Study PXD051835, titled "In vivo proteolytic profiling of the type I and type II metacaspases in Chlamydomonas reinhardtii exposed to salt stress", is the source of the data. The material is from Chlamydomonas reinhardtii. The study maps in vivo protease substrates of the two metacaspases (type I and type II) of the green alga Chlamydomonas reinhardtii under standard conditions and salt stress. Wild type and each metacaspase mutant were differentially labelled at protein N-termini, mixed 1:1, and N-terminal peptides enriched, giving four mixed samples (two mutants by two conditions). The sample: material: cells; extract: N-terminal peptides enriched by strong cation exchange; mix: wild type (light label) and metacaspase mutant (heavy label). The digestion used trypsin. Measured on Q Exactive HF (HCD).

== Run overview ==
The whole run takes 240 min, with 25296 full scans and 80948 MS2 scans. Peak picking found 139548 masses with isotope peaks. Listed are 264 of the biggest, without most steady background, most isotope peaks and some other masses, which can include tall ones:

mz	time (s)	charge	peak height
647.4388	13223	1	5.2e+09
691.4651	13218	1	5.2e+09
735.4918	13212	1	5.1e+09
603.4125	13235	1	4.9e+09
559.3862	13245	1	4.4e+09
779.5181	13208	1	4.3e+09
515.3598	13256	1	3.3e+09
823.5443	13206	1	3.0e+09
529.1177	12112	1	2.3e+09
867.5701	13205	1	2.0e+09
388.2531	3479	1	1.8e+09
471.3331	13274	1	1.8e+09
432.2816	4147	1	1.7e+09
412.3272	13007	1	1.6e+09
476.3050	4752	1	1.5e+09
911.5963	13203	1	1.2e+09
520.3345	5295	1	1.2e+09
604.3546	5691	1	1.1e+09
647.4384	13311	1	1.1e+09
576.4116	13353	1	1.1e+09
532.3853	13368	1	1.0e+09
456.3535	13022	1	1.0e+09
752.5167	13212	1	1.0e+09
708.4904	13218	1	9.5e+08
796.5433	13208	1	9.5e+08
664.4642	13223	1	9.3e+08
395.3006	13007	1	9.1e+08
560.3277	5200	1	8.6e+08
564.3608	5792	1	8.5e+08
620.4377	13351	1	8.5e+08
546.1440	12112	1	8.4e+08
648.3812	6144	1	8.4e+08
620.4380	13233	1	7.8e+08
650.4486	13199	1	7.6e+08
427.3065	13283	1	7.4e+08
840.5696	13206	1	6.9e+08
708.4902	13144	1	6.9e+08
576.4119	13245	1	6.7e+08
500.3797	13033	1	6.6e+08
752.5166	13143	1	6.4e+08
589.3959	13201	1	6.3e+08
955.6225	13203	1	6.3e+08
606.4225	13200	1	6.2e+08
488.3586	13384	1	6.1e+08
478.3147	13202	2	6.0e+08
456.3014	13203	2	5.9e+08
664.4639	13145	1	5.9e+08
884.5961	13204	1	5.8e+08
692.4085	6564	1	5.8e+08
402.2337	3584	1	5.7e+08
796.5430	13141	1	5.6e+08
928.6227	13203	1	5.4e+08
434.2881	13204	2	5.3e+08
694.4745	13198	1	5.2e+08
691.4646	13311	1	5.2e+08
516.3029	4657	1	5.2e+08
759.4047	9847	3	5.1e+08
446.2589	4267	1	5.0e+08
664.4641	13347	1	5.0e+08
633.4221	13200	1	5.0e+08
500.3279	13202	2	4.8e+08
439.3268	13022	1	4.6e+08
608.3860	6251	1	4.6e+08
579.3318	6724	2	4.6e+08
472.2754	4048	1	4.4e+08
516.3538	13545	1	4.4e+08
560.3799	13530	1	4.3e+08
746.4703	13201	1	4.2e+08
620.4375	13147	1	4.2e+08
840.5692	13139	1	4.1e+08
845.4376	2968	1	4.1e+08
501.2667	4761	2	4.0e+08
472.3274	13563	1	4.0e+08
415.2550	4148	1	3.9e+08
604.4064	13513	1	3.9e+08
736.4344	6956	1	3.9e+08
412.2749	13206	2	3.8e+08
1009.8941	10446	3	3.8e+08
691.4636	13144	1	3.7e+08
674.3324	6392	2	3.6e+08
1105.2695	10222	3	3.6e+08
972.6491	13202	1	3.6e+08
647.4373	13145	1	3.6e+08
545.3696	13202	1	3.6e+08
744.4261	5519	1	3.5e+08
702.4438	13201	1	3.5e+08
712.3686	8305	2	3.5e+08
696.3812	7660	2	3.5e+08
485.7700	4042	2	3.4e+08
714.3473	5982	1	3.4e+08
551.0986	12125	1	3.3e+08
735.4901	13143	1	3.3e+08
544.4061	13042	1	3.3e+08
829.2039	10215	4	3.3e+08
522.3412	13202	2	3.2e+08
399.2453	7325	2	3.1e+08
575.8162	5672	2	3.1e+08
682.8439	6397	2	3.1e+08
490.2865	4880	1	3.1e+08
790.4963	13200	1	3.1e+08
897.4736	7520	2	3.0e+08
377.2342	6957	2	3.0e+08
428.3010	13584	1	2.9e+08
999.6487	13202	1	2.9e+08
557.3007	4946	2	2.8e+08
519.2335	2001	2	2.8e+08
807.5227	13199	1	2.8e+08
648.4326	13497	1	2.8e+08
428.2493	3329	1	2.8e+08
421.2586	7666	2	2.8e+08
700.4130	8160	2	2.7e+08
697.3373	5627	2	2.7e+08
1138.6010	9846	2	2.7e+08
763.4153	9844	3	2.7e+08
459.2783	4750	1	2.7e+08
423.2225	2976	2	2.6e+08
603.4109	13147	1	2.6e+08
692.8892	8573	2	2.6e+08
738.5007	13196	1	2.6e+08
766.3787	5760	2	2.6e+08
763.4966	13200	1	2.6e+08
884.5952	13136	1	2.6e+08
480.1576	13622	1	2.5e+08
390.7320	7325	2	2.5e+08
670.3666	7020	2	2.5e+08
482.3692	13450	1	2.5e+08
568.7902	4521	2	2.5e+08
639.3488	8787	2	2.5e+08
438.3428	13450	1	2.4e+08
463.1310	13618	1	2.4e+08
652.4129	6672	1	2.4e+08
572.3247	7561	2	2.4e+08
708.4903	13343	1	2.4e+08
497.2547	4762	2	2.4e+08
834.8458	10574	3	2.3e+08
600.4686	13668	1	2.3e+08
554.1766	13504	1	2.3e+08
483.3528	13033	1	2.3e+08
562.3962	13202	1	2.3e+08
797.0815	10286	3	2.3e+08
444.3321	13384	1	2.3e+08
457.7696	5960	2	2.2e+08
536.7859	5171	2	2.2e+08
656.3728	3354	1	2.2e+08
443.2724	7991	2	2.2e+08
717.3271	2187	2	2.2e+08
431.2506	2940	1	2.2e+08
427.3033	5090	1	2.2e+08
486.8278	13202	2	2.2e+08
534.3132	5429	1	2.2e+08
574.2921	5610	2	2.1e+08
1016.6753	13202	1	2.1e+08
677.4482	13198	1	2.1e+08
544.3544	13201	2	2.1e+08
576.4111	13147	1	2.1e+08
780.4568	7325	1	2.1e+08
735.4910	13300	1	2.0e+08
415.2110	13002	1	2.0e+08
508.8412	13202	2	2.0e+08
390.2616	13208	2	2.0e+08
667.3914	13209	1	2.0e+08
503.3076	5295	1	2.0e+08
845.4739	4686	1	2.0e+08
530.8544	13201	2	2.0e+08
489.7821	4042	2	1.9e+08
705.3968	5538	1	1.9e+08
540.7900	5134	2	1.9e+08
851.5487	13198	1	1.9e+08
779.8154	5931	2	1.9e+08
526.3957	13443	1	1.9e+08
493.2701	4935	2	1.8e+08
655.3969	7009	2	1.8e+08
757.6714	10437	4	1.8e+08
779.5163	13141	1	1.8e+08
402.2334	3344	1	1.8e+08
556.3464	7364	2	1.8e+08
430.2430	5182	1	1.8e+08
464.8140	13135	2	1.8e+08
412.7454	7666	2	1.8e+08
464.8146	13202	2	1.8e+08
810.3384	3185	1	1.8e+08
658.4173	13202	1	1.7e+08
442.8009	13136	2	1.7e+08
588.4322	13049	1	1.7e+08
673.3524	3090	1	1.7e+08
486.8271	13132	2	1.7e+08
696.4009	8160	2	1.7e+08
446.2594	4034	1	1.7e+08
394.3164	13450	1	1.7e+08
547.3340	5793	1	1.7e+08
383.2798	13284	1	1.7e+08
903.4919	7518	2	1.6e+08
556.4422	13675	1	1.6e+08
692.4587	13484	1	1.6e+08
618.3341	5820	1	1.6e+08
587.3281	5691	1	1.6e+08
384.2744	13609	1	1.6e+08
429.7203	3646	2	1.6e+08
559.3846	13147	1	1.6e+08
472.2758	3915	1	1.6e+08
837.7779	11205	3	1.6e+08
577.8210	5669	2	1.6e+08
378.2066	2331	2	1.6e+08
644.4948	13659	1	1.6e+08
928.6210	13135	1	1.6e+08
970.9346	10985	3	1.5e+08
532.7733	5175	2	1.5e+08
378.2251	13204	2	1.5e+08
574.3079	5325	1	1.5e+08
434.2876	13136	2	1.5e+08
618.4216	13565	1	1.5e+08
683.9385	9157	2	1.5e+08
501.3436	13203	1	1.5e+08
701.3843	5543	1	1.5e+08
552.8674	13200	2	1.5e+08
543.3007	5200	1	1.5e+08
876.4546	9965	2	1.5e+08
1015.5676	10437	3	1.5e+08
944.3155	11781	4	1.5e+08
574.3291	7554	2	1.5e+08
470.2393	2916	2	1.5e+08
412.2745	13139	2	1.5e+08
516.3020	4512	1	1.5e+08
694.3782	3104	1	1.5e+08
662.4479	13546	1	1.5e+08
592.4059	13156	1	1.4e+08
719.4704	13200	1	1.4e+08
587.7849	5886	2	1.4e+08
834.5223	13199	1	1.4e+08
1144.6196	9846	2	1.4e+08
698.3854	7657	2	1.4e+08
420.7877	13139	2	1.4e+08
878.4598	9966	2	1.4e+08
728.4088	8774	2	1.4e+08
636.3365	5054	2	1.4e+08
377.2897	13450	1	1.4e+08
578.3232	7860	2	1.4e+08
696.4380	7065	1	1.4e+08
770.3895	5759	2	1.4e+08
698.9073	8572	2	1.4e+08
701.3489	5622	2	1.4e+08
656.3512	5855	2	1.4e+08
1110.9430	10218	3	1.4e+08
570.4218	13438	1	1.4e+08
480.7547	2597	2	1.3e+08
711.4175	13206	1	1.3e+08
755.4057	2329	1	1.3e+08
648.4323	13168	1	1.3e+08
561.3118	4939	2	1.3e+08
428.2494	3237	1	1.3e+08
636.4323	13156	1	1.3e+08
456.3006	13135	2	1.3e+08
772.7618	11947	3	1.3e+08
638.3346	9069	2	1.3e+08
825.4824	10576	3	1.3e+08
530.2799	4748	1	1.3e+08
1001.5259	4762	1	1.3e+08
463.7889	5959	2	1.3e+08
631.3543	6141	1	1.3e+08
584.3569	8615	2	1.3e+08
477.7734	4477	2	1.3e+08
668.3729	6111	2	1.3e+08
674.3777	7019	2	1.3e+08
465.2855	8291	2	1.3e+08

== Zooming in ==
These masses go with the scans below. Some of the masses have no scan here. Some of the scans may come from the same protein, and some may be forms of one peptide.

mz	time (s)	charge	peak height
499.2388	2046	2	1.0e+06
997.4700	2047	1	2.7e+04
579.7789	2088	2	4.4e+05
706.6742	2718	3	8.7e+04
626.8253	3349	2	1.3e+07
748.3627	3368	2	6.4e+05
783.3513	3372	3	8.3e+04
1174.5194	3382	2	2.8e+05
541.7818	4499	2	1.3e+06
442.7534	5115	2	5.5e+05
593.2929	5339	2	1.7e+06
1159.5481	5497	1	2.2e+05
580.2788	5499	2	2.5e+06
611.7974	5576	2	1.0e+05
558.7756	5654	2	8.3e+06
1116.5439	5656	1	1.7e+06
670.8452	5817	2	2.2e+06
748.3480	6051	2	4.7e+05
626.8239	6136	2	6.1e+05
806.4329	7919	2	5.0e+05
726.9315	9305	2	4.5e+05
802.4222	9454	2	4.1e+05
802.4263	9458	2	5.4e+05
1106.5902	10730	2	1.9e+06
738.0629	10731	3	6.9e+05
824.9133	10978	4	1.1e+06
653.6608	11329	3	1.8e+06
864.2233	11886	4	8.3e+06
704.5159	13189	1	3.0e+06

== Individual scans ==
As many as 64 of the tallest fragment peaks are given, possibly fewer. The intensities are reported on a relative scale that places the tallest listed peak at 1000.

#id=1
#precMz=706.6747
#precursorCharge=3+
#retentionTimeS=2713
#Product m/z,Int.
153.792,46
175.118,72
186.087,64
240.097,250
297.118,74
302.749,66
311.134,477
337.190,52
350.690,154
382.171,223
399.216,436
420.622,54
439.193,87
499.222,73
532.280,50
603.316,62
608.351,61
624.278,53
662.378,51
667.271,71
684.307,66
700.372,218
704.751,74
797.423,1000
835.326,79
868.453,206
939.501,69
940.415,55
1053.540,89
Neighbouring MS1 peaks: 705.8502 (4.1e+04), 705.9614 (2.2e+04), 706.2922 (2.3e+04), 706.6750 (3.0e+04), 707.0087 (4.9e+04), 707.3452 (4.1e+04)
Fragment annotation:
175.118,y1+
532.280,y6+
603.316,y7+
700.372,y8+
350.690,y8++
797.423,y9+
399.216,y9++
868.453,y10+
939.501,y11+
1053.540,y12+
240.097,b2+
311.134,b3+
382.171,b4+
439.193,b5+
624.278,b7+
186.087,int(GQ)
Proposed sequence: [Gln->pyro-Glu]-QQAAGQGQGQQNAAPPAAASGAR
Estimated confidence: 99%
Protein: BTB domain-containing protein (CHLRE_01g012200v5, A0A2K3E5K7)

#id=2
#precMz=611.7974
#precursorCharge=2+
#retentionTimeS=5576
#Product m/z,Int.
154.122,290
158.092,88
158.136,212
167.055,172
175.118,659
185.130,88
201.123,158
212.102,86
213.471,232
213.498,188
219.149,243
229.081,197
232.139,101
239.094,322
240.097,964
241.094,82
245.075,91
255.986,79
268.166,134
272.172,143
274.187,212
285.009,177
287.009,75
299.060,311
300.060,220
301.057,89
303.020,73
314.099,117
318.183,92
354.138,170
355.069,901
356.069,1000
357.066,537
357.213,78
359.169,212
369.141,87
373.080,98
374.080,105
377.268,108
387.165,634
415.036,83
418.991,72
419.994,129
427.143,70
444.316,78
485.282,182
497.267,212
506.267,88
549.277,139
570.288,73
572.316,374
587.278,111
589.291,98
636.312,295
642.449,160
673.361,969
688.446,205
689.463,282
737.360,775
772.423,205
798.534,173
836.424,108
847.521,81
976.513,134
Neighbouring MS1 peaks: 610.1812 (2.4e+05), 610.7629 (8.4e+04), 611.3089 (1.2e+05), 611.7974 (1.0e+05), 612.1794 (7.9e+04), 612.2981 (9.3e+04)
Fragment annotation:
175.118,y1+
549.277,y5+
636.312,y6+
737.360,y7+
836.424,y8+
240.097,b2+
387.165,b3+
587.278,b5+
158.092,y1-NH3+
485.282,y5-CH4SO+
572.316,y6-CH4SO+
673.361,y7-CH4SO+
772.423,y8-CH4SO+
212.102,a2+
359.169,a3+
Proposed sequence: [Gln->pyro-Glu]-QQFVTSGGLM[Oxidation]R
Estimated confidence: 99%
Protein: Uncharacterized protein (CHLRE_12g522150v5, A0A2K3D452)

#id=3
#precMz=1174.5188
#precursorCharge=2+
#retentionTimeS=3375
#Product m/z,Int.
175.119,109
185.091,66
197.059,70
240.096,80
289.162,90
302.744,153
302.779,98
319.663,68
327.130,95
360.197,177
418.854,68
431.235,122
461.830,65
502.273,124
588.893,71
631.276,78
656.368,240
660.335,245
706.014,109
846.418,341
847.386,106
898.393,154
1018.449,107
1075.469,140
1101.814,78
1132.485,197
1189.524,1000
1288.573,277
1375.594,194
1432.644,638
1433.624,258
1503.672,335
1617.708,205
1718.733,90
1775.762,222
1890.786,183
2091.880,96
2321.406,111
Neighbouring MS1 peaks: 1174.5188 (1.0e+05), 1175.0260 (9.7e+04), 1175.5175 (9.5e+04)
Fragment annotation:
175.119,y1+
289.162,y2+
360.197,y3+
431.235,y4+
502.273,y5+
660.335,y7+
846.418,y9+
1018.449,y11+
1075.469,y12+
1132.485,y13+
1189.524,y14+
1288.573,y15+
1375.594,y16+
1432.644,y17+
1503.672,y18+
1617.708,y19+
1890.786,y22+
1775.762,b20+
240.096,b2-H2O+
327.130,b3-H2O+
898.393,b9-H2O+
Proposed sequence: EQSLDGTNAGSVGGGGDGESAAAANR
Estimated confidence: 99%
Protein: Signal peptide peptidase (CHLRE_14g617300v5, A0A2K3CXQ3)

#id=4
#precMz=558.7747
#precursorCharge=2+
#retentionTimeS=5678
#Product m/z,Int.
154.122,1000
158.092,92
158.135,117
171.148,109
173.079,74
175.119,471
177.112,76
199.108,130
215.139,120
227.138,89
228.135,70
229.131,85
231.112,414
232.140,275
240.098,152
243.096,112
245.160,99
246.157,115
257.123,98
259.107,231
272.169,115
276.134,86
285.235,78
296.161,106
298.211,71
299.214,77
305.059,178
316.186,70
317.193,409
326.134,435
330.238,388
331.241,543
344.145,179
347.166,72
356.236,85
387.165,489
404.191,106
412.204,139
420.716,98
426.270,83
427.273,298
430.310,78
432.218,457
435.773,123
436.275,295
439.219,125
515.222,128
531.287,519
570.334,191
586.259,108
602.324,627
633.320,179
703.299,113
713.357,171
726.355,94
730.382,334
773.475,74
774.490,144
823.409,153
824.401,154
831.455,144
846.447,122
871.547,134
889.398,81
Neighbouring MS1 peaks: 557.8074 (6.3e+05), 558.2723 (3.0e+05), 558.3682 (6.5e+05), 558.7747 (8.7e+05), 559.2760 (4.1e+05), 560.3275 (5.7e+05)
Fragment annotation:
175.119,y1+
246.157,y2+
317.193,y3+
432.218,y4+
531.287,y5+
602.324,y6+
730.382,y7+
259.107,b2+
387.165,b3+
515.222,b4+
586.259,b5+
158.092,y1-NH3+
229.131,y2-NH3+
713.357,y7-NH3+
420.716,y8-H2O++
231.112,a2+
404.191,int(FQQ)
Proposed sequence: [Gln->pyro-Glu]-QFQQAVDAAR
Estimated confidence: 99%
Protein: Clathrin heavy chain (CHLRE_02g101400v5, A0A2K3E2B8)

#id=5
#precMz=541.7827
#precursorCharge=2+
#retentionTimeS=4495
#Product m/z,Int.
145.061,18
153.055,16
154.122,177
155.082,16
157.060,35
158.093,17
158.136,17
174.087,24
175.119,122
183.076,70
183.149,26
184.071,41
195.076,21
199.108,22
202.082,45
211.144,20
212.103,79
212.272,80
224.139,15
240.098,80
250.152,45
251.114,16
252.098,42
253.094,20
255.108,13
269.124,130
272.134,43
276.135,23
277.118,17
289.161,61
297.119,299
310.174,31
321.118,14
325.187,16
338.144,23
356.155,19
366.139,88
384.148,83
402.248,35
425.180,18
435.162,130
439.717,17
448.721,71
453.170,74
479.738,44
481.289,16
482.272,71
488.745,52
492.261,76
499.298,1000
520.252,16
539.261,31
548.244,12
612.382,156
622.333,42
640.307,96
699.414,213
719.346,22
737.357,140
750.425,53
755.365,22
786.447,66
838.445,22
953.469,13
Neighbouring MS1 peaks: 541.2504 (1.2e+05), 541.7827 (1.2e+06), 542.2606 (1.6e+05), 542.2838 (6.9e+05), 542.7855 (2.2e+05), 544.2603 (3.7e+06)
Fragment annotation:
175.119,y1+
289.161,y2+
402.248,y3+
499.298,y4+
612.382,y5+
699.414,y6+
786.447,y7+
183.076,b2+
240.098,b3+
297.119,b4+
384.148,b5+
158.093,y1-NH3+
272.134,y2-NH3+
481.289,y4-H2O+
482.272,y4-NH3+
366.139,b5-H2O+
453.170,b6-H2O+
155.082,a2+
212.103,a3+
269.124,a4+
356.155,a5+
145.061,int(GS)
183.149,int(LP-CO)
184.071,int(GGS-H2O)
202.082,int(GGS)
211.144,int(LP)
325.187,int(PIN)
Proposed sequence: [Gln->pyro-Glu]-QAGGSSLPINR
Estimated confidence: 99%
Protein: Uncharacterized protein (CHLRE_10g464050v5, A0A2K3DC38)

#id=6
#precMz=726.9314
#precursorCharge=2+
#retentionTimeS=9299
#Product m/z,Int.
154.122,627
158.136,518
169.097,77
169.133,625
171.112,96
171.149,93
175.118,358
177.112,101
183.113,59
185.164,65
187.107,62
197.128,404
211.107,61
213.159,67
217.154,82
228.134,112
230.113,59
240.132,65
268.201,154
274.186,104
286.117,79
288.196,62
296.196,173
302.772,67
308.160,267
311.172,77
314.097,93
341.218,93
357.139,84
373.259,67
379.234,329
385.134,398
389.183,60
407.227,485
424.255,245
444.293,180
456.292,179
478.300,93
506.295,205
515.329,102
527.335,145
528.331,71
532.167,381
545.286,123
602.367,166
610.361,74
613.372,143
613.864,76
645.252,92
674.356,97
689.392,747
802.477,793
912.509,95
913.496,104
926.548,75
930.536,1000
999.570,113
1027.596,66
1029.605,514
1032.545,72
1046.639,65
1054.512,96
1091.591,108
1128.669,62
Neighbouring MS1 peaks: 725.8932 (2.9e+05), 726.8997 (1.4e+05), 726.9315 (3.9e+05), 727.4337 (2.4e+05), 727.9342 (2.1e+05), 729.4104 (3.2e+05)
Fragment annotation:
175.118,y1+
274.186,y2+
444.293,y4+
515.329,y5+
602.367,y6+
689.392,y7+
802.477,y8+
930.536,y9+
1029.605,y10+
1128.669,y11+
613.372,y12++
228.134,b2+
424.255,b4+
211.107,b2-NH3+
308.160,b3-NH3+
407.227,b4-NH3+
506.295,b5-NH3+
169.133,int(VP-CO)
171.112,int(GI)
185.164,int(IV-CO)
197.128,int(VP)
213.159,int(IV)
296.196,int(VPV)
341.218,int(VQL)
Proposed sequence: QVPVVQLSSAGIVR
Estimated confidence: 99%
Protein: COP-II coat subunit (CHLRE_02g091150v5, A0A2K3E191)

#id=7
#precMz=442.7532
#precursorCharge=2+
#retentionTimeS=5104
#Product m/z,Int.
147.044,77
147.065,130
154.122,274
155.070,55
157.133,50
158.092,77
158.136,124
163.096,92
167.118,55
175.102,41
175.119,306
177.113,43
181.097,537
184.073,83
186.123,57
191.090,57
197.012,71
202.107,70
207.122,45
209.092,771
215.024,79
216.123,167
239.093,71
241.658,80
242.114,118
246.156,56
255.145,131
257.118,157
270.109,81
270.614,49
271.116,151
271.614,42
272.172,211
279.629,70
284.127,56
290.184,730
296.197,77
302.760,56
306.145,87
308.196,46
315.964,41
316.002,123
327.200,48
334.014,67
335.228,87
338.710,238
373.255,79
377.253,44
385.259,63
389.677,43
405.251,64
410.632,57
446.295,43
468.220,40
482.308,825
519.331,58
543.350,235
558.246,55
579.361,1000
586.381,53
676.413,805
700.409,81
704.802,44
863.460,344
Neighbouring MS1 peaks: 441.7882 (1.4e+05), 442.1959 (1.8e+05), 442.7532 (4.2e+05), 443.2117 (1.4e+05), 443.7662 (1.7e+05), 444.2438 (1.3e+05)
Fragment annotation:
175.119,y1+
272.172,y2+
385.259,y3+
482.308,y4+
241.658,y4++
579.361,y5+
290.184,y5++
676.413,y6+
338.710,y6++
209.092,b2+
306.145,b3+
158.092,y1-NH3+
255.145,y2-NH3+
181.097,a2+
308.196,int(PPL)
405.251,int(PPPL)
Proposed sequence: [Gln->pyro-Glu]-QPPPPLPR
Estimated confidence: 99%
Protein: BTB domain-containing protein (CHLRE_01g012200v5, A0A2K3E5K7)

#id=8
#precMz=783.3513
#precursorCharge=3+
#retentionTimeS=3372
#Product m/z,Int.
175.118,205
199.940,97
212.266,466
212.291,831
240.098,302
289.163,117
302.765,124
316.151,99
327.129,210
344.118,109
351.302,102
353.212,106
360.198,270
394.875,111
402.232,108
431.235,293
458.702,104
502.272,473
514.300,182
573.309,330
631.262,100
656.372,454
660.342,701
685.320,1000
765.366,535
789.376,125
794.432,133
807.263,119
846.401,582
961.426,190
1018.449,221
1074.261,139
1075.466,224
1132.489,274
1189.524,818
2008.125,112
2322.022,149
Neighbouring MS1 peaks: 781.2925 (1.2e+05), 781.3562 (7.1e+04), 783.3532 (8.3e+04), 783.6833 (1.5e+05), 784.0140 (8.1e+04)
The same neutral mass as scan 3, at another charge and at about the same time. The peaks in common include scan 3's y4+, y5+, y7+, y9+, y11+, y12+, y13+ and y14+.
Fragment annotation:
175.118,y1+
289.163,y2+
360.198,y3+
431.235,y4+
502.272,y5+
573.309,y6+
660.342,y7+
789.376,y8+
846.401,y9+
961.426,y10+
1018.449,y11+
1075.466,y12+
1132.489,y13+
1189.524,y14+
240.098,b2-H2O+
327.129,b3-H2O+
316.151,int(SLD)
Proposed sequence: EQSLDGTNAGSVGGGGDGESAAAANR
Estimated confidence: 99%
Protein: Signal peptide peptidase (CHLRE_14g617300v5, A0A2K3CXQ3)

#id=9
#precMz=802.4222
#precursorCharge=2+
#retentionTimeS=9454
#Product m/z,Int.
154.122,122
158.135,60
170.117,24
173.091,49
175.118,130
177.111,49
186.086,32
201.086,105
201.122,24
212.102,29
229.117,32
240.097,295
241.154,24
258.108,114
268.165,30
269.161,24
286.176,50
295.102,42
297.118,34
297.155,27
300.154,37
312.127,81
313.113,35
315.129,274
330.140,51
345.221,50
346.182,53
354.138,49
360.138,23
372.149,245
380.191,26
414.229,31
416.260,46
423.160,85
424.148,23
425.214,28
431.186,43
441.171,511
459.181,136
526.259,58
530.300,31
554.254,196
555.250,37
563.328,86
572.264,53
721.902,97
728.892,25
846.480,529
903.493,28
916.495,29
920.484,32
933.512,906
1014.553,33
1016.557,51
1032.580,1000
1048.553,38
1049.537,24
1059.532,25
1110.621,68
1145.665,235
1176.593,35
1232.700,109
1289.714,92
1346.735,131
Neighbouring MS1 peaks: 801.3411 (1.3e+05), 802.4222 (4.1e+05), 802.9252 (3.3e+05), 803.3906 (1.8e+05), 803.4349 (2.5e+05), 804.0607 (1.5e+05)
Fragment annotation:
175.118,y1+
345.221,y3+
416.260,y4+
563.328,y5+
846.480,y8+
933.512,y9+
1032.580,y10+
1145.665,y11+
1232.700,y12+
1289.714,y13+
1346.735,y14+
258.108,b2+
315.129,b3+
372.149,b4+
459.181,b5+
572.264,b6+
728.892,y15-H2O++
240.097,b2-H2O+
297.118,b3-H2O+
354.138,b4-H2O+
441.171,b5-H2O+
554.254,b6-H2O+
431.186,a5+
186.086,int(QG)
201.122,int(SI)
330.140,int(QGGS)
Proposed sequence: [Acetyl]-SQGGSIVSPSVFAGLR
Estimated confidence: 99%
Protein: Uncharacterized protein (CHLRE_07g326300v5, A0A2K3DJJ0)

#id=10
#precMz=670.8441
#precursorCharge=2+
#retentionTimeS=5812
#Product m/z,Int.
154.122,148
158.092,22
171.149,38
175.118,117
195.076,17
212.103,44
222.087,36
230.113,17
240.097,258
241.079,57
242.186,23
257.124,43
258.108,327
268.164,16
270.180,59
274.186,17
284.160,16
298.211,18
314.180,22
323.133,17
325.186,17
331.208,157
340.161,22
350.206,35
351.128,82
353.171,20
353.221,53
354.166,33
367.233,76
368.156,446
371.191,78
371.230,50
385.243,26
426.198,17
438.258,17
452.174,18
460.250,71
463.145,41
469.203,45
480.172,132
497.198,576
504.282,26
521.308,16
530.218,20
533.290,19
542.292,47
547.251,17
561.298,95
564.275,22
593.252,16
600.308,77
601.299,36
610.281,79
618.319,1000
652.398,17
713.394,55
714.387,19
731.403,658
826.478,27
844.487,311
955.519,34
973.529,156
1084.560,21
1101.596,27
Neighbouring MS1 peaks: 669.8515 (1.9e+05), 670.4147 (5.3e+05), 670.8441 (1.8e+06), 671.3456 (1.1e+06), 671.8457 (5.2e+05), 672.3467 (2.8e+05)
Fragment annotation:
175.118,y1+
274.186,y2+
331.208,y3+
460.250,y4+
561.298,y5+
618.319,y6+
731.403,y7+
844.487,y8+
973.529,y9+
1101.596,y10+
240.097,b2+
368.156,b3+
497.198,b4+
610.281,b5+
158.092,y1-NH3+
314.180,y3-NH3+
600.308,y6-H2O+
713.394,y7-H2O+
826.478,y8-H2O+
955.519,y9-H2O+
1084.560,y10-NH3+
542.292,y10-H2O++
222.087,b2-H2O+
351.128,b3-NH3+
480.172,b4-NH3+
593.252,b5-NH3+
212.103,a2+
340.161,a3+
469.203,a4+
230.113,int(QE-CO)
257.124,int(QQ)
258.108,int(QE)
371.191,int(QEL)
385.243,int(LLGT)
Proposed sequence: [Gln->pyro-Glu]-QQQELLGTEGVR
Estimated confidence: 99%
Protein: Uncharacterized protein (CHLRE_02g147850v5, A0A2K3E3L7)

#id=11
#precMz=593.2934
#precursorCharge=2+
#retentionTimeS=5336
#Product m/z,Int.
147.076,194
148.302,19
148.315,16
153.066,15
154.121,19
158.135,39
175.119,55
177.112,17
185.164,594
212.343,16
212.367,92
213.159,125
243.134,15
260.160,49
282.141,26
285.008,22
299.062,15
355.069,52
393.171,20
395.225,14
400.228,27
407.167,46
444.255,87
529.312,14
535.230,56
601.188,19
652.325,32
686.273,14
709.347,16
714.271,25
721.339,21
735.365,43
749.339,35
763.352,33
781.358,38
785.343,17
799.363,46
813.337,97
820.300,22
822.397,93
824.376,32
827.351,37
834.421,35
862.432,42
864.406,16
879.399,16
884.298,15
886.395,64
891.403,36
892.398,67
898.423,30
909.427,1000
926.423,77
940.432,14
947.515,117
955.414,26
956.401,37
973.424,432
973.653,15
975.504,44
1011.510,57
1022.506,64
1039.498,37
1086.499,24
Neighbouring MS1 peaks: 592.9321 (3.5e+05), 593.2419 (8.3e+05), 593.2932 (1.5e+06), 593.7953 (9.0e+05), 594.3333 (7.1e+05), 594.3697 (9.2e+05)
Fragment annotation:
147.076,y1+
260.160,y2+
652.325,y5+
799.363,y6+
886.395,y7+
973.424,y8+
1086.499,y9+
213.159,b2+
813.337,b7+
926.423,b8+
1039.498,b9+
243.134,y2-NH3+
735.365,y6-CH4SO+
781.358,y6-H2O+
822.397,y7-CH4SO+
909.427,y8-CH4SO+
955.414,y8-H2O+
956.401,y8-NH3+
1022.506,y9-CH4SO+
749.339,b7-CH4SO+
975.504,b9-CH4SO+
185.164,a2+
785.343,a7+
898.423,a8+
1011.510,a9+
393.171,int(QE[Cation:Na]L)
Proposed sequence: VISSM[Oxidation]QELLQ plus a sodium ion in place of a proton (+21.982 Da), site not determined
Estimated confidence: 90%
Protein: Probable bifunctional methylthioribulose-1-phosphate dehydratase/enolase-phosphatase E1 (CHLRE_01g016528v5, A0A2K3E5R9)

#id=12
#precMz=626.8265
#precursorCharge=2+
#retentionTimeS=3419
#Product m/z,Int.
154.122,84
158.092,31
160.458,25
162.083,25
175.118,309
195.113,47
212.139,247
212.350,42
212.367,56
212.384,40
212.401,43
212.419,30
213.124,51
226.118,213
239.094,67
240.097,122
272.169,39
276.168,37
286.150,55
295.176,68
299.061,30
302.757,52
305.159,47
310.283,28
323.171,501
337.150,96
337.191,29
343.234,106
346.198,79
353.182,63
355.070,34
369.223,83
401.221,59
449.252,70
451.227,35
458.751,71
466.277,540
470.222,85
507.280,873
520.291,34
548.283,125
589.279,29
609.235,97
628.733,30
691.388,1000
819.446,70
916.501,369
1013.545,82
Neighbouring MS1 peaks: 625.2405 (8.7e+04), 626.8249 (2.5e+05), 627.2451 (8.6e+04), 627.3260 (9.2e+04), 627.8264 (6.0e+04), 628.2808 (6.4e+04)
Fragment annotation:
175.118,y1+
272.169,y2+
369.223,y3+
466.277,y4+
691.388,y6+
346.198,y6++
819.446,y7+
916.501,y8+
458.751,y8++
1013.545,y9+
507.280,y9++
240.097,b2+
337.150,b3+
158.092,y1-NH3+
449.252,y4-NH3+
195.113,int(PP)
226.118,int(QP)
323.171,int(QPP)
451.227,int(QPPQ)
548.283,int(PPQPQ)
Proposed sequence: [Gln->pyro-Glu]-QQPPQPQPPPR
Estimated confidence: 99%
Protein: RRM domain-containing protein (CHLRE_10g462250v5, A0A2K3DBZ4)

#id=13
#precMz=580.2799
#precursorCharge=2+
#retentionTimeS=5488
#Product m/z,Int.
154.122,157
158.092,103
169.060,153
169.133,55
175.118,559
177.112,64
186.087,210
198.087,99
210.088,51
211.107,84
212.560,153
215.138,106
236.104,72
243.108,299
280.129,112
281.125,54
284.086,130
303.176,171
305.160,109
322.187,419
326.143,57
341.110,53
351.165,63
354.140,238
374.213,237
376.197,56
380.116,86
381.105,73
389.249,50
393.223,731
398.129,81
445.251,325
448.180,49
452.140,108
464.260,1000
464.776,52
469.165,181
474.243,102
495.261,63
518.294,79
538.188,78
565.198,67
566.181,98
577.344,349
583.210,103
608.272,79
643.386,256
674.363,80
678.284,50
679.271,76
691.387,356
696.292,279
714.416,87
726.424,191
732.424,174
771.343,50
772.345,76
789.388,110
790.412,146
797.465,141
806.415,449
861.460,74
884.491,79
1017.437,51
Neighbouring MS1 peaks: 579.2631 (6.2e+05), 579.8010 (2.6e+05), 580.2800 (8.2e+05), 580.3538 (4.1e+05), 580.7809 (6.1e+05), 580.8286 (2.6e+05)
Fragment annotation:
175.118,y1+
322.187,y2+
393.223,y3+
464.260,y4+
577.344,y5+
691.387,y6+
806.415,y7+
169.060,b2+
354.140,b4+
469.165,b5+
583.210,b6+
696.292,b7+
158.092,y1-NH3+
305.160,y2-NH3+
376.197,y3-NH3+
674.363,y6-NH3+
789.388,y7-NH3+
452.140,b5-NH3+
565.198,b6-H2O+
566.181,b6-NH3+
678.284,b7-H2O+
679.271,b7-NH3+
198.087,a3+
326.143,a4+
186.087,int(GQ)
243.108,int(GGQ)
Proposed sequence: [Gln->pyro-Glu]-QGGQDNLAAFR
Estimated confidence: 99%
Protein: Pseudouridine synthase I TruA alpha/beta domain-containing protein (CHLRE_16g691900v5, A0A2K3CSL6)

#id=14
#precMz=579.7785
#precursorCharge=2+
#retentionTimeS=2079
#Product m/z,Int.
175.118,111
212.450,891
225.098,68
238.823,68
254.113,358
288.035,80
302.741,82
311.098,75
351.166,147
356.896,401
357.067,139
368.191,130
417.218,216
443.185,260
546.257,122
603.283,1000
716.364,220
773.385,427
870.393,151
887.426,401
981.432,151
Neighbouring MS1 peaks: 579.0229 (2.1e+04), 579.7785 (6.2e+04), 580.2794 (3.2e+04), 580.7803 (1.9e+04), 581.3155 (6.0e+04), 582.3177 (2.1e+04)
Fragment annotation:
175.118,y1+
417.218,y3+
546.257,y4+
603.283,y5+
716.364,y6+
773.385,y7+
887.426,y8+
443.185,b4+
870.393,b8+
254.113,b2-H2O+
Proposed sequence: [Acetyl]-TQNGLGEQNR
Estimated confidence: 99%
Protein: Aminotransferase class I/classII large domain-containing protein (CHLRE_06g278249v5, A0A2K3DP99)

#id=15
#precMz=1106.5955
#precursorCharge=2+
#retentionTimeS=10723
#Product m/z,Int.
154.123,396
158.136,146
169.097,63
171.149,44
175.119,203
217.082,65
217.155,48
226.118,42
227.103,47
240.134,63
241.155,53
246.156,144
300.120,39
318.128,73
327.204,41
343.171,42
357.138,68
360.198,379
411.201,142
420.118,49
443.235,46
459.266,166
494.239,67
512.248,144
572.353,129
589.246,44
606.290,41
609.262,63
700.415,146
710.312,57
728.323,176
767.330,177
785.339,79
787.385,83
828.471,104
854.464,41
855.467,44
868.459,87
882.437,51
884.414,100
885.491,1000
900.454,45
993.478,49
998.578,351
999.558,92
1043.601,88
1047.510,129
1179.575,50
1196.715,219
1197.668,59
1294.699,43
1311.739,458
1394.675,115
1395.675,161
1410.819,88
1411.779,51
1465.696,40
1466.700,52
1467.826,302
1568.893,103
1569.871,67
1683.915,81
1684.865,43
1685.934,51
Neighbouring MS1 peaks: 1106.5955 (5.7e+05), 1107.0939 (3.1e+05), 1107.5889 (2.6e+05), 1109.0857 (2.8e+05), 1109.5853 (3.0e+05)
Fragment annotation:
175.119,y1+
246.156,y2+
360.198,y3+
459.266,y4+
572.353,y5+
700.415,y6+
828.471,y7+
885.491,y8+
998.578,y9+
1196.715,y10+
1311.739,y11+
1410.819,y12+
1467.826,y13+
1568.893,y14+
1683.915,y15+
343.171,y3-NH3+
868.459,y8-NH3+
1294.699,y11-NH3+
411.201,b3-NH3+
512.248,b4-NH3+
728.323,b6-NH3+
785.339,b7-NH3+
884.414,b8-NH3+
217.082,int(TD)
300.120,int(TDT-H2O)
318.128,int(TDT)
327.204,int(LVN)
Proposed sequence: QWITDTGVDK[Butyryl]IGQQLVNAR
Estimated confidence: 90%
Protein: Ribulose bisphosphate carboxylase/oxygenase activase, chloroplastic (P23489)

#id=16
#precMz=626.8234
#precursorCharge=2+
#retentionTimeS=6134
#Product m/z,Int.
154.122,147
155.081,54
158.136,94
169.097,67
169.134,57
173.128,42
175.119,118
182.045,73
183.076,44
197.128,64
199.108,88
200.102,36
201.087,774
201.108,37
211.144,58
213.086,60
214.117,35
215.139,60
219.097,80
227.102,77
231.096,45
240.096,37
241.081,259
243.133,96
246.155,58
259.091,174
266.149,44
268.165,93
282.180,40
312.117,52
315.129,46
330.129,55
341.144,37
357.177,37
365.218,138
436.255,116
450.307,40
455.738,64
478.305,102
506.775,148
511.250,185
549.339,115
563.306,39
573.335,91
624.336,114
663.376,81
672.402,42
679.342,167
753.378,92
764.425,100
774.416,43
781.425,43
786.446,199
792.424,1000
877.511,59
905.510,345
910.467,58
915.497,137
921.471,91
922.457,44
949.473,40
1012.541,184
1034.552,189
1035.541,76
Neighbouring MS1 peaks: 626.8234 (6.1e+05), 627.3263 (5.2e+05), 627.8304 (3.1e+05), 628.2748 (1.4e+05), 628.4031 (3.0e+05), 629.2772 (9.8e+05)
Fragment annotation:
219.097,y2+
211.144,b2+
282.180,b3+
478.305,b5+
549.339,b6+
663.376,b8+
792.424,b9+
905.510,b10+
1034.552,b11+
201.087,y2-H2O+
330.129,y3-H2O+
774.416,b9-H2O+
450.307,a5+
764.425,a9+
877.511,a10+
266.149,int(PAP)
268.165,int(APV)
315.129,int(AGGE)
357.177,int(GGEI)
365.218,int(PAPV)
436.255,int(PAPVA)
511.250,int(PVAGGE)
Proposed sequence: IPAPVAGGEIEEA
Estimated confidence: 99%
Protein: Guanylate cyclase domain-containing protein (CHLRE_05g237800v5, A0A2K3DT08)

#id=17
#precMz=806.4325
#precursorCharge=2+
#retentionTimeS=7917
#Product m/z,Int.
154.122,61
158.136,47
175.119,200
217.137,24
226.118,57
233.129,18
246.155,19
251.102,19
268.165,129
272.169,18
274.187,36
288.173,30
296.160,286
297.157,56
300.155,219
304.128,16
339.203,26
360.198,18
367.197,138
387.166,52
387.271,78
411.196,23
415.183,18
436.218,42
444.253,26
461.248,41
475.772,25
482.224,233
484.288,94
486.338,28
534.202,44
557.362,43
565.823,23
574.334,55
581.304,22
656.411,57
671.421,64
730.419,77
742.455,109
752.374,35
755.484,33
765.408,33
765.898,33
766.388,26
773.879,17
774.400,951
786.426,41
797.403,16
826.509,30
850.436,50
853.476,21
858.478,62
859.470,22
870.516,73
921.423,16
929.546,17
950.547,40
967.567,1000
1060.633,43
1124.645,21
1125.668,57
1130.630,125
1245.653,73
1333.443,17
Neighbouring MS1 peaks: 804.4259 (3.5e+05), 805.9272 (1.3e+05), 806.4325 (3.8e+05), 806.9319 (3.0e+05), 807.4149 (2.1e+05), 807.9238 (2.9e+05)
Fragment annotation:
175.119,y1+
274.187,y2+
387.271,y3+
486.338,y4+
671.421,y6+
742.455,y7+
870.516,y8+
967.567,y9+
484.288,y9++
1130.630,y10+
565.823,y10++
1245.653,y11+
296.160,b3+
367.197,b4+
482.224,b5+
950.547,y9-NH3+
475.772,y9-NH3++
268.165,a3+
339.203,a4+
226.118,int(PQ)
297.157,int(PQA)
300.155,int(IAD)
411.196,int(PQAN)
581.304,int(PQANAV)
Proposed sequence: [Gln->pyro-Glu]-QAIADYPQANAVLVR
Estimated confidence: 99%
Protein: Probable bifunctional methylthioribulose-1-phosphate dehydratase/enolase-phosphatase E1 (CHLRE_01g016528v5, A0A2K3E5R9)

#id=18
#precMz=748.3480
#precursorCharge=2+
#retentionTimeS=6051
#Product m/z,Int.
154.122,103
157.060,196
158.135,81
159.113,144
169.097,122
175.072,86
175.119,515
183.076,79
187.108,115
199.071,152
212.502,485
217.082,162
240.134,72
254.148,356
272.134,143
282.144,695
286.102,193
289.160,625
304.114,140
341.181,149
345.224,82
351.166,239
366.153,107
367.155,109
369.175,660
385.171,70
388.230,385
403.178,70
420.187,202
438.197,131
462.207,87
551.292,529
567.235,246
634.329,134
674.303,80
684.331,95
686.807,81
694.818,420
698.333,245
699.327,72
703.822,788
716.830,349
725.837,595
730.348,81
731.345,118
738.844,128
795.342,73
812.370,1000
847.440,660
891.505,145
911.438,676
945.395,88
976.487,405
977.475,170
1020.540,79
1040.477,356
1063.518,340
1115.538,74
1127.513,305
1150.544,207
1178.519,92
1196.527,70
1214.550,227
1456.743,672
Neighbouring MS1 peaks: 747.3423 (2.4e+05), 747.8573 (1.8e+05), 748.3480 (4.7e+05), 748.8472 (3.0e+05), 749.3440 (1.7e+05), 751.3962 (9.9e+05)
Fragment annotation:
175.119,y1+
289.160,y2+
388.230,y3+
551.292,y4+
698.333,y5+
812.370,y6+
911.438,y7+
1040.477,y8+
1127.513,y9+
1214.550,y10+
183.076,b2+
282.144,b3+
369.175,b4+
945.395,b9+
272.134,y2-NH3+
634.329,y5-CH4SO+
795.342,y6-NH3+
847.440,y7-CH4SO+
976.487,y8-CH4SO+
1063.518,y9-CH4SO+
1150.544,y10-CH4SO+
1196.527,y10-H2O+
351.166,b4-H2O+
438.197,b5-H2O+
567.235,b6-H2O+
254.148,a3+
341.181,a4+
157.060,int(SS-H2O)
159.113,int(VS-CO)
169.097,int(VS-H2O)
175.072,int(SS)
187.108,int(VS)
199.071,int(SE-H2O)
217.082,int(SE)
286.102,int(SSE-H2O)
304.114,int(SSE)
403.178,int(VSSE)
Proposed sequence: [Gln->pyro-Glu]-QAVSSEVNM[Oxidation]YVNR
Estimated confidence: 99%
Protein: Corrinoid adenosyltransferase MMAB (CHLRE_01g005850v5, A0A2K3E513)

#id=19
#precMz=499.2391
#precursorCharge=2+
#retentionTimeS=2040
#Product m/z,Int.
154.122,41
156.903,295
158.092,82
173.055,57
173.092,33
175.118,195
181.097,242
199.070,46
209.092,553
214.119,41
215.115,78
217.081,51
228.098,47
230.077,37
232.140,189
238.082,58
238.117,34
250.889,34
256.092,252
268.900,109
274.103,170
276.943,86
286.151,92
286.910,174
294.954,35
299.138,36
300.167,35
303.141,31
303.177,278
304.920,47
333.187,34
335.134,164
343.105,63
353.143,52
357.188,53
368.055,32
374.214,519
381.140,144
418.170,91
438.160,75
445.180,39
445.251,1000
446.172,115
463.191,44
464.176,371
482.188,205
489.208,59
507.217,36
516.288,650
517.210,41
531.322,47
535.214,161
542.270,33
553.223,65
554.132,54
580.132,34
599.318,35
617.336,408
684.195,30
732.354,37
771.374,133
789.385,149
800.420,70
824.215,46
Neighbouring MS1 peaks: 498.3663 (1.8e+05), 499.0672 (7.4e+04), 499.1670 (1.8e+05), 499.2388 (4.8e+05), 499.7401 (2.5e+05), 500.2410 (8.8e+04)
Fragment annotation:
175.118,y1+
232.140,y2+
303.177,y3+
374.214,y4+
445.251,y5+
516.288,y6+
617.336,y7+
789.385,y9+
209.092,b2+
381.140,b4+
482.188,b5+
553.223,b6+
158.092,y1-NH3+
215.115,y2-NH3+
286.151,y3-NH3+
357.188,y4-NH3+
300.167,y7-H2O++
771.374,y9-H2O+
464.176,b5-H2O+
535.214,b6-H2O+
181.097,a2+
238.117,a3+
353.143,a4+
173.055,int(GD)
173.092,int(TA)
199.070,int(DT-H2O)
214.119,int(AAA)
217.081,int(DT)
256.092,int(GDT-H2O)
274.103,int(GDT)
Proposed sequence: [Gln->pyro-Glu]-QPGDTAAAAGR
Estimated confidence: 99%
Protein: Uncharacterized protein (CHLRE_07g317850v5, A8I6L8)

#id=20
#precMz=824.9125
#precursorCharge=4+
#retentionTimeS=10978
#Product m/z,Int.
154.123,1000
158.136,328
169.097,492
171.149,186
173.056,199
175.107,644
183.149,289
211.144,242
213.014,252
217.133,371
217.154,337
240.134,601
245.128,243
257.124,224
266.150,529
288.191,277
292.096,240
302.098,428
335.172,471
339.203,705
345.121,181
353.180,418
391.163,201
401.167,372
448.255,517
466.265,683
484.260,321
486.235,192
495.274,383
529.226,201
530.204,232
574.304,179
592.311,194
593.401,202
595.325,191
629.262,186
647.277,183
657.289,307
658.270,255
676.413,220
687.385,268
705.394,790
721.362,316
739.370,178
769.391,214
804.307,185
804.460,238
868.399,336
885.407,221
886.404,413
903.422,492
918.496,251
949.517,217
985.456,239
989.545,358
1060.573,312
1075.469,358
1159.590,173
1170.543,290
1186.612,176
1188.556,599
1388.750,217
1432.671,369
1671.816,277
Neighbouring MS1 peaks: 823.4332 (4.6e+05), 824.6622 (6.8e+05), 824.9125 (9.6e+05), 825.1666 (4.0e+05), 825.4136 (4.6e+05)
Fragment annotation:
175.107,y2+
1159.590,y13+
173.056,b2+
302.098,b3+
401.167,b4+
529.226,b5+
657.289,b6+
903.422,b8+
1075.469,b10+
1188.556,b11+
1432.671,b13+
1671.816,b16+
885.407,b8-H2O+
886.404,b8-NH3+
1170.543,b11-H2O+
240.134,int(PAA)
257.124,int(GGAA)
266.150,int(APP)
292.096,int(GSM[Oxidation])
339.203,int(PLQ)
353.180,int(PPAS)
391.163,int(GSM[Oxidation]V)
466.265,int(PPASL)
484.260,int(PFPAA)
Proposed sequence: GDEVQQFVGDLPFPAAPPASLPLQGGAAGSM[Oxidation]VVG with an M+1 precursor
Estimated confidence: 85%
Protein: proteasome endopeptidase complex (CHLRE_12g531100v5, A8IVY4)

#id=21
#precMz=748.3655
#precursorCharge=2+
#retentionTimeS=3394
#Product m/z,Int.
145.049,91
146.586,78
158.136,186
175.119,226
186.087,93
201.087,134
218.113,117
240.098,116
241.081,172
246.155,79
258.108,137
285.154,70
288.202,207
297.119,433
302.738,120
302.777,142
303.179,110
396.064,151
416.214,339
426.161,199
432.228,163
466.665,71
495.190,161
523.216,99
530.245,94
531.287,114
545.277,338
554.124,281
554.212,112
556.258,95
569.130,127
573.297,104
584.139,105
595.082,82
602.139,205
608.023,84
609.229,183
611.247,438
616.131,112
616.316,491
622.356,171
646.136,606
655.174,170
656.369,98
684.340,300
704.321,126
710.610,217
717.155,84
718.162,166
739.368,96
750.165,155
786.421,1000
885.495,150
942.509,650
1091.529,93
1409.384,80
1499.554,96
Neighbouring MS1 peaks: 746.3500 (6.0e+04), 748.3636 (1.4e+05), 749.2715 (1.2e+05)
Fragment annotation:
175.119,y1+
303.179,y2+
545.277,y5+
616.316,y6+
786.421,y8+
885.495,y9+
942.509,y10+
297.119,b3+
426.161,b4+
611.247,b6+
684.340,y14-NH3++
186.087,int(GQ)
240.098,int(QE-H2O)
258.108,int(QE)
285.154,int(QGV)
Proposed sequence: [Gln->pyro-Glu]-QGQEQGVGLAGGQQR
Estimated confidence: 99%
Protein: Ankyrin repeat domain-containing protein (CHLRE_12g545250v5, A0A2K3D6K3)

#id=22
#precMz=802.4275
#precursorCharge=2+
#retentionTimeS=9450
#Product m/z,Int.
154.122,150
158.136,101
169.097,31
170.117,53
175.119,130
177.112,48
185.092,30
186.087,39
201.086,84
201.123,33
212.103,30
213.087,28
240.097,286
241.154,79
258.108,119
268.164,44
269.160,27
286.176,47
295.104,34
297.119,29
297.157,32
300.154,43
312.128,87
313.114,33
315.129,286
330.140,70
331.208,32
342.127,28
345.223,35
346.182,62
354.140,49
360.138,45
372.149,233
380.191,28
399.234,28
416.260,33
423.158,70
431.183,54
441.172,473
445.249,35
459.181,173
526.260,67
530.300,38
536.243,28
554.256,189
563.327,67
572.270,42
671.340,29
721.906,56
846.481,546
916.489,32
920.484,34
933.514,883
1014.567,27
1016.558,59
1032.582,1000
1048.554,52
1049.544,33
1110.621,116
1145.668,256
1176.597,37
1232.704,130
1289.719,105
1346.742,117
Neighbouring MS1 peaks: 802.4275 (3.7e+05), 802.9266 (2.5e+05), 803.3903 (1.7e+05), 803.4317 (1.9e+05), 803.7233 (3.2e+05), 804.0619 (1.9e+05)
The same precursor as scan 9 and at about the same time. The peaks in common include scan 9's y5+, y8+, y9+, y10+, y11+, y12+, y13+ and y14+.
Fragment annotation:
175.119,y1+
345.223,y3+
416.260,y4+
563.327,y5+
846.481,y8+
933.514,y9+
1032.582,y10+
1145.668,y11+
1232.704,y12+
1289.719,y13+
1346.742,y14+
258.108,b2+
315.129,b3+
372.149,b4+
459.181,b5+
572.270,b6+
671.340,b7+
399.234,y4-NH3+
916.489,y9-NH3+
1014.567,y10-H2O+
240.097,b2-H2O+
297.119,b3-H2O+
354.140,b4-H2O+
441.172,b5-H2O+
554.256,b6-H2O+
185.092,int(SP)
186.087,int(QG)
201.123,int(SI)
330.140,int(QGGS)
Proposed sequence: [Acetyl]-SQGGSIVSPSVFAGLR
Estimated confidence: 99%
Protein: Uncharacterized protein (CHLRE_07g326300v5, A0A2K3DJJ0)

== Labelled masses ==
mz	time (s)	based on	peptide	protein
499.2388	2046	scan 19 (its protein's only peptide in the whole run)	[Gln->pyro-Glu]-QPGDTAAAAGR	Uncharacterized protein (A8I6L8) (rests on one peptide)
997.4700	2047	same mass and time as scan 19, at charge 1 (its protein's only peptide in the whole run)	[Gln->pyro-Glu]-QPGDTAAAAGR	Uncharacterized protein (A8I6L8) (rests on one peptide)
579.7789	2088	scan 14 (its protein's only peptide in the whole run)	[Acetyl]-TQNGLGEQNR	Aminotransferase class I/classII large domain-containing protein (A0A2K3DP99) (rests on one peptide)
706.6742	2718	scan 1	[Gln->pyro-Glu]-QQAAGQGQGQQNAAPPAAASGAR	BTB domain-containing protein (A0A2K3E5K7)
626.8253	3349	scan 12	[Gln->pyro-Glu]-QQPPQPQPPPR	RRM domain-containing protein (A0A2K3DBZ4)
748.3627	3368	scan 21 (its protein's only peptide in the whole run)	[Gln->pyro-Glu]-QGQEQGVGLAGGQQR	Ankyrin repeat domain-containing protein (A0A2K3D6K3) (rests on one peptide)
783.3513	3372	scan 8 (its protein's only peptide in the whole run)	EQSLDGTNAGSVGGGGDGESAAAANR	Signal peptide peptidase (A0A2K3CXQ3) (rests on one peptide)
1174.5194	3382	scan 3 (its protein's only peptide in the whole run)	EQSLDGTNAGSVGGGGDGESAAAANR	Signal peptide peptidase (A0A2K3CXQ3) (rests on one peptide)
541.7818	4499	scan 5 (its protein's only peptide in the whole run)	[Gln->pyro-Glu]-QAGGSSLPINR	Uncharacterized protein (A0A2K3DC38) (rests on one peptide)
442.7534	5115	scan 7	[Gln->pyro-Glu]-QPPPPLPR	BTB domain-containing protein (A0A2K3E5K7)
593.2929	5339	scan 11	VISSM[Oxidation]QELLQ, carrying a sodium ion in place of a proton (+21.982 Da) at an undetermined site	Probable bifunctional methylthioribulose-1-phosphate dehydratase/enolase-phosphatase E1 (A0A2K3E5R9)
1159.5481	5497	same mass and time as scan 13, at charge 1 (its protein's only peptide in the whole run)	[Gln->pyro-Glu]-QGGQDNLAAFR	Pseudouridine synthase I TruA alpha/beta domain-containing protein (A0A2K3CSL6) (rests on one peptide)
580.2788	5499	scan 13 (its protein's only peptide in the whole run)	[Gln->pyro-Glu]-QGGQDNLAAFR	Pseudouridine synthase I TruA alpha/beta domain-containing protein (A0A2K3CSL6) (rests on one peptide)
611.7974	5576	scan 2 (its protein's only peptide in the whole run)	[Gln->pyro-Glu]-QQFVTSGGLM[Oxidation]R	Uncharacterized protein (A0A2K3D452) (rests on one peptide)
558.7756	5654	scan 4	[Gln->pyro-Glu]-QFQQAVDAAR	Clathrin heavy chain (A0A2K3E2B8)
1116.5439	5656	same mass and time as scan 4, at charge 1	[Gln->pyro-Glu]-QFQQAVDAAR	Clathrin heavy chain (A0A2K3E2B8)
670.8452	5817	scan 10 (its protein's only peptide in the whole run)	[Gln->pyro-Glu]-QQQELLGTEGVR	Uncharacterized protein (A0A2K3E3L7) (rests on one peptide)
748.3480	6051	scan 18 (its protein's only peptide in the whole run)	[Gln->pyro-Glu]-QAVSSEVNM[Oxidation]YVNR	Corrinoid adenosyltransferase MMAB (A0A2K3E513) (rests on one peptide)
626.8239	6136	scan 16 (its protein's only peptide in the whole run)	IPAPVAGGEIEEA	Guanylate cyclase domain-containing protein (A0A2K3DT08) (rests on one peptide)
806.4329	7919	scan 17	[Gln->pyro-Glu]-QAIADYPQANAVLVR	Probable bifunctional methylthioribulose-1-phosphate dehydratase/enolase-phosphatase E1 (A0A2K3E5R9)
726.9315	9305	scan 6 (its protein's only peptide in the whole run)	QVPVVQLSSAGIVR	COP-II coat subunit (A0A2K3E191) (rests on one peptide)
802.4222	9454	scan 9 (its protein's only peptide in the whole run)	[Acetyl]-SQGGSIVSPSVFAGLR	Uncharacterized protein (A0A2K3DJJ0) (rests on one peptide)
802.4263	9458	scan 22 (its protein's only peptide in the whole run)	[Acetyl]-SQGGSIVSPSVFAGLR	Uncharacterized protein (A0A2K3DJJ0) (rests on one peptide)
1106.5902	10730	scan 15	QWITDTGVDK[Butyryl]IGQQLVNAR	Ribulose bisphosphate carboxylase/oxygenase activase, chloroplastic (P23489)
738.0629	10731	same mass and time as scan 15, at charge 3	QWITDTGVDK[Butyryl]IGQQLVNAR	Ribulose bisphosphate carboxylase/oxygenase activase, chloroplastic (P23489)
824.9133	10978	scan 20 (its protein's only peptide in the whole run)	GDEVQQFVGDLPFPAAPPASLPLQGGAAGSM[Oxidation]VVG with an M+1 precursor	proteasome endopeptidase complex (A8IVY4) (rests on one peptide)
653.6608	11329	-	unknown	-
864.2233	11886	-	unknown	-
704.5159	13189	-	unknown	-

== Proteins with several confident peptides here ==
- Scans 1 and 7: 2 peptides of BTB domain-containing protein (CHLRE_01g012200v5, A0A2K3E5K7). These scans cover residues 284-291 and 1194-1216 of its 1376 residues.
- Scans 11 and 17: 2 peptides of Probable bifunctional methylthioribulose-1-phosphate dehydratase/enolase-phosphatase E1 (CHLRE_01g016528v5, A0A2K3E5R9). These scans cover residues 165-179 and 491-500 of its 500 residues.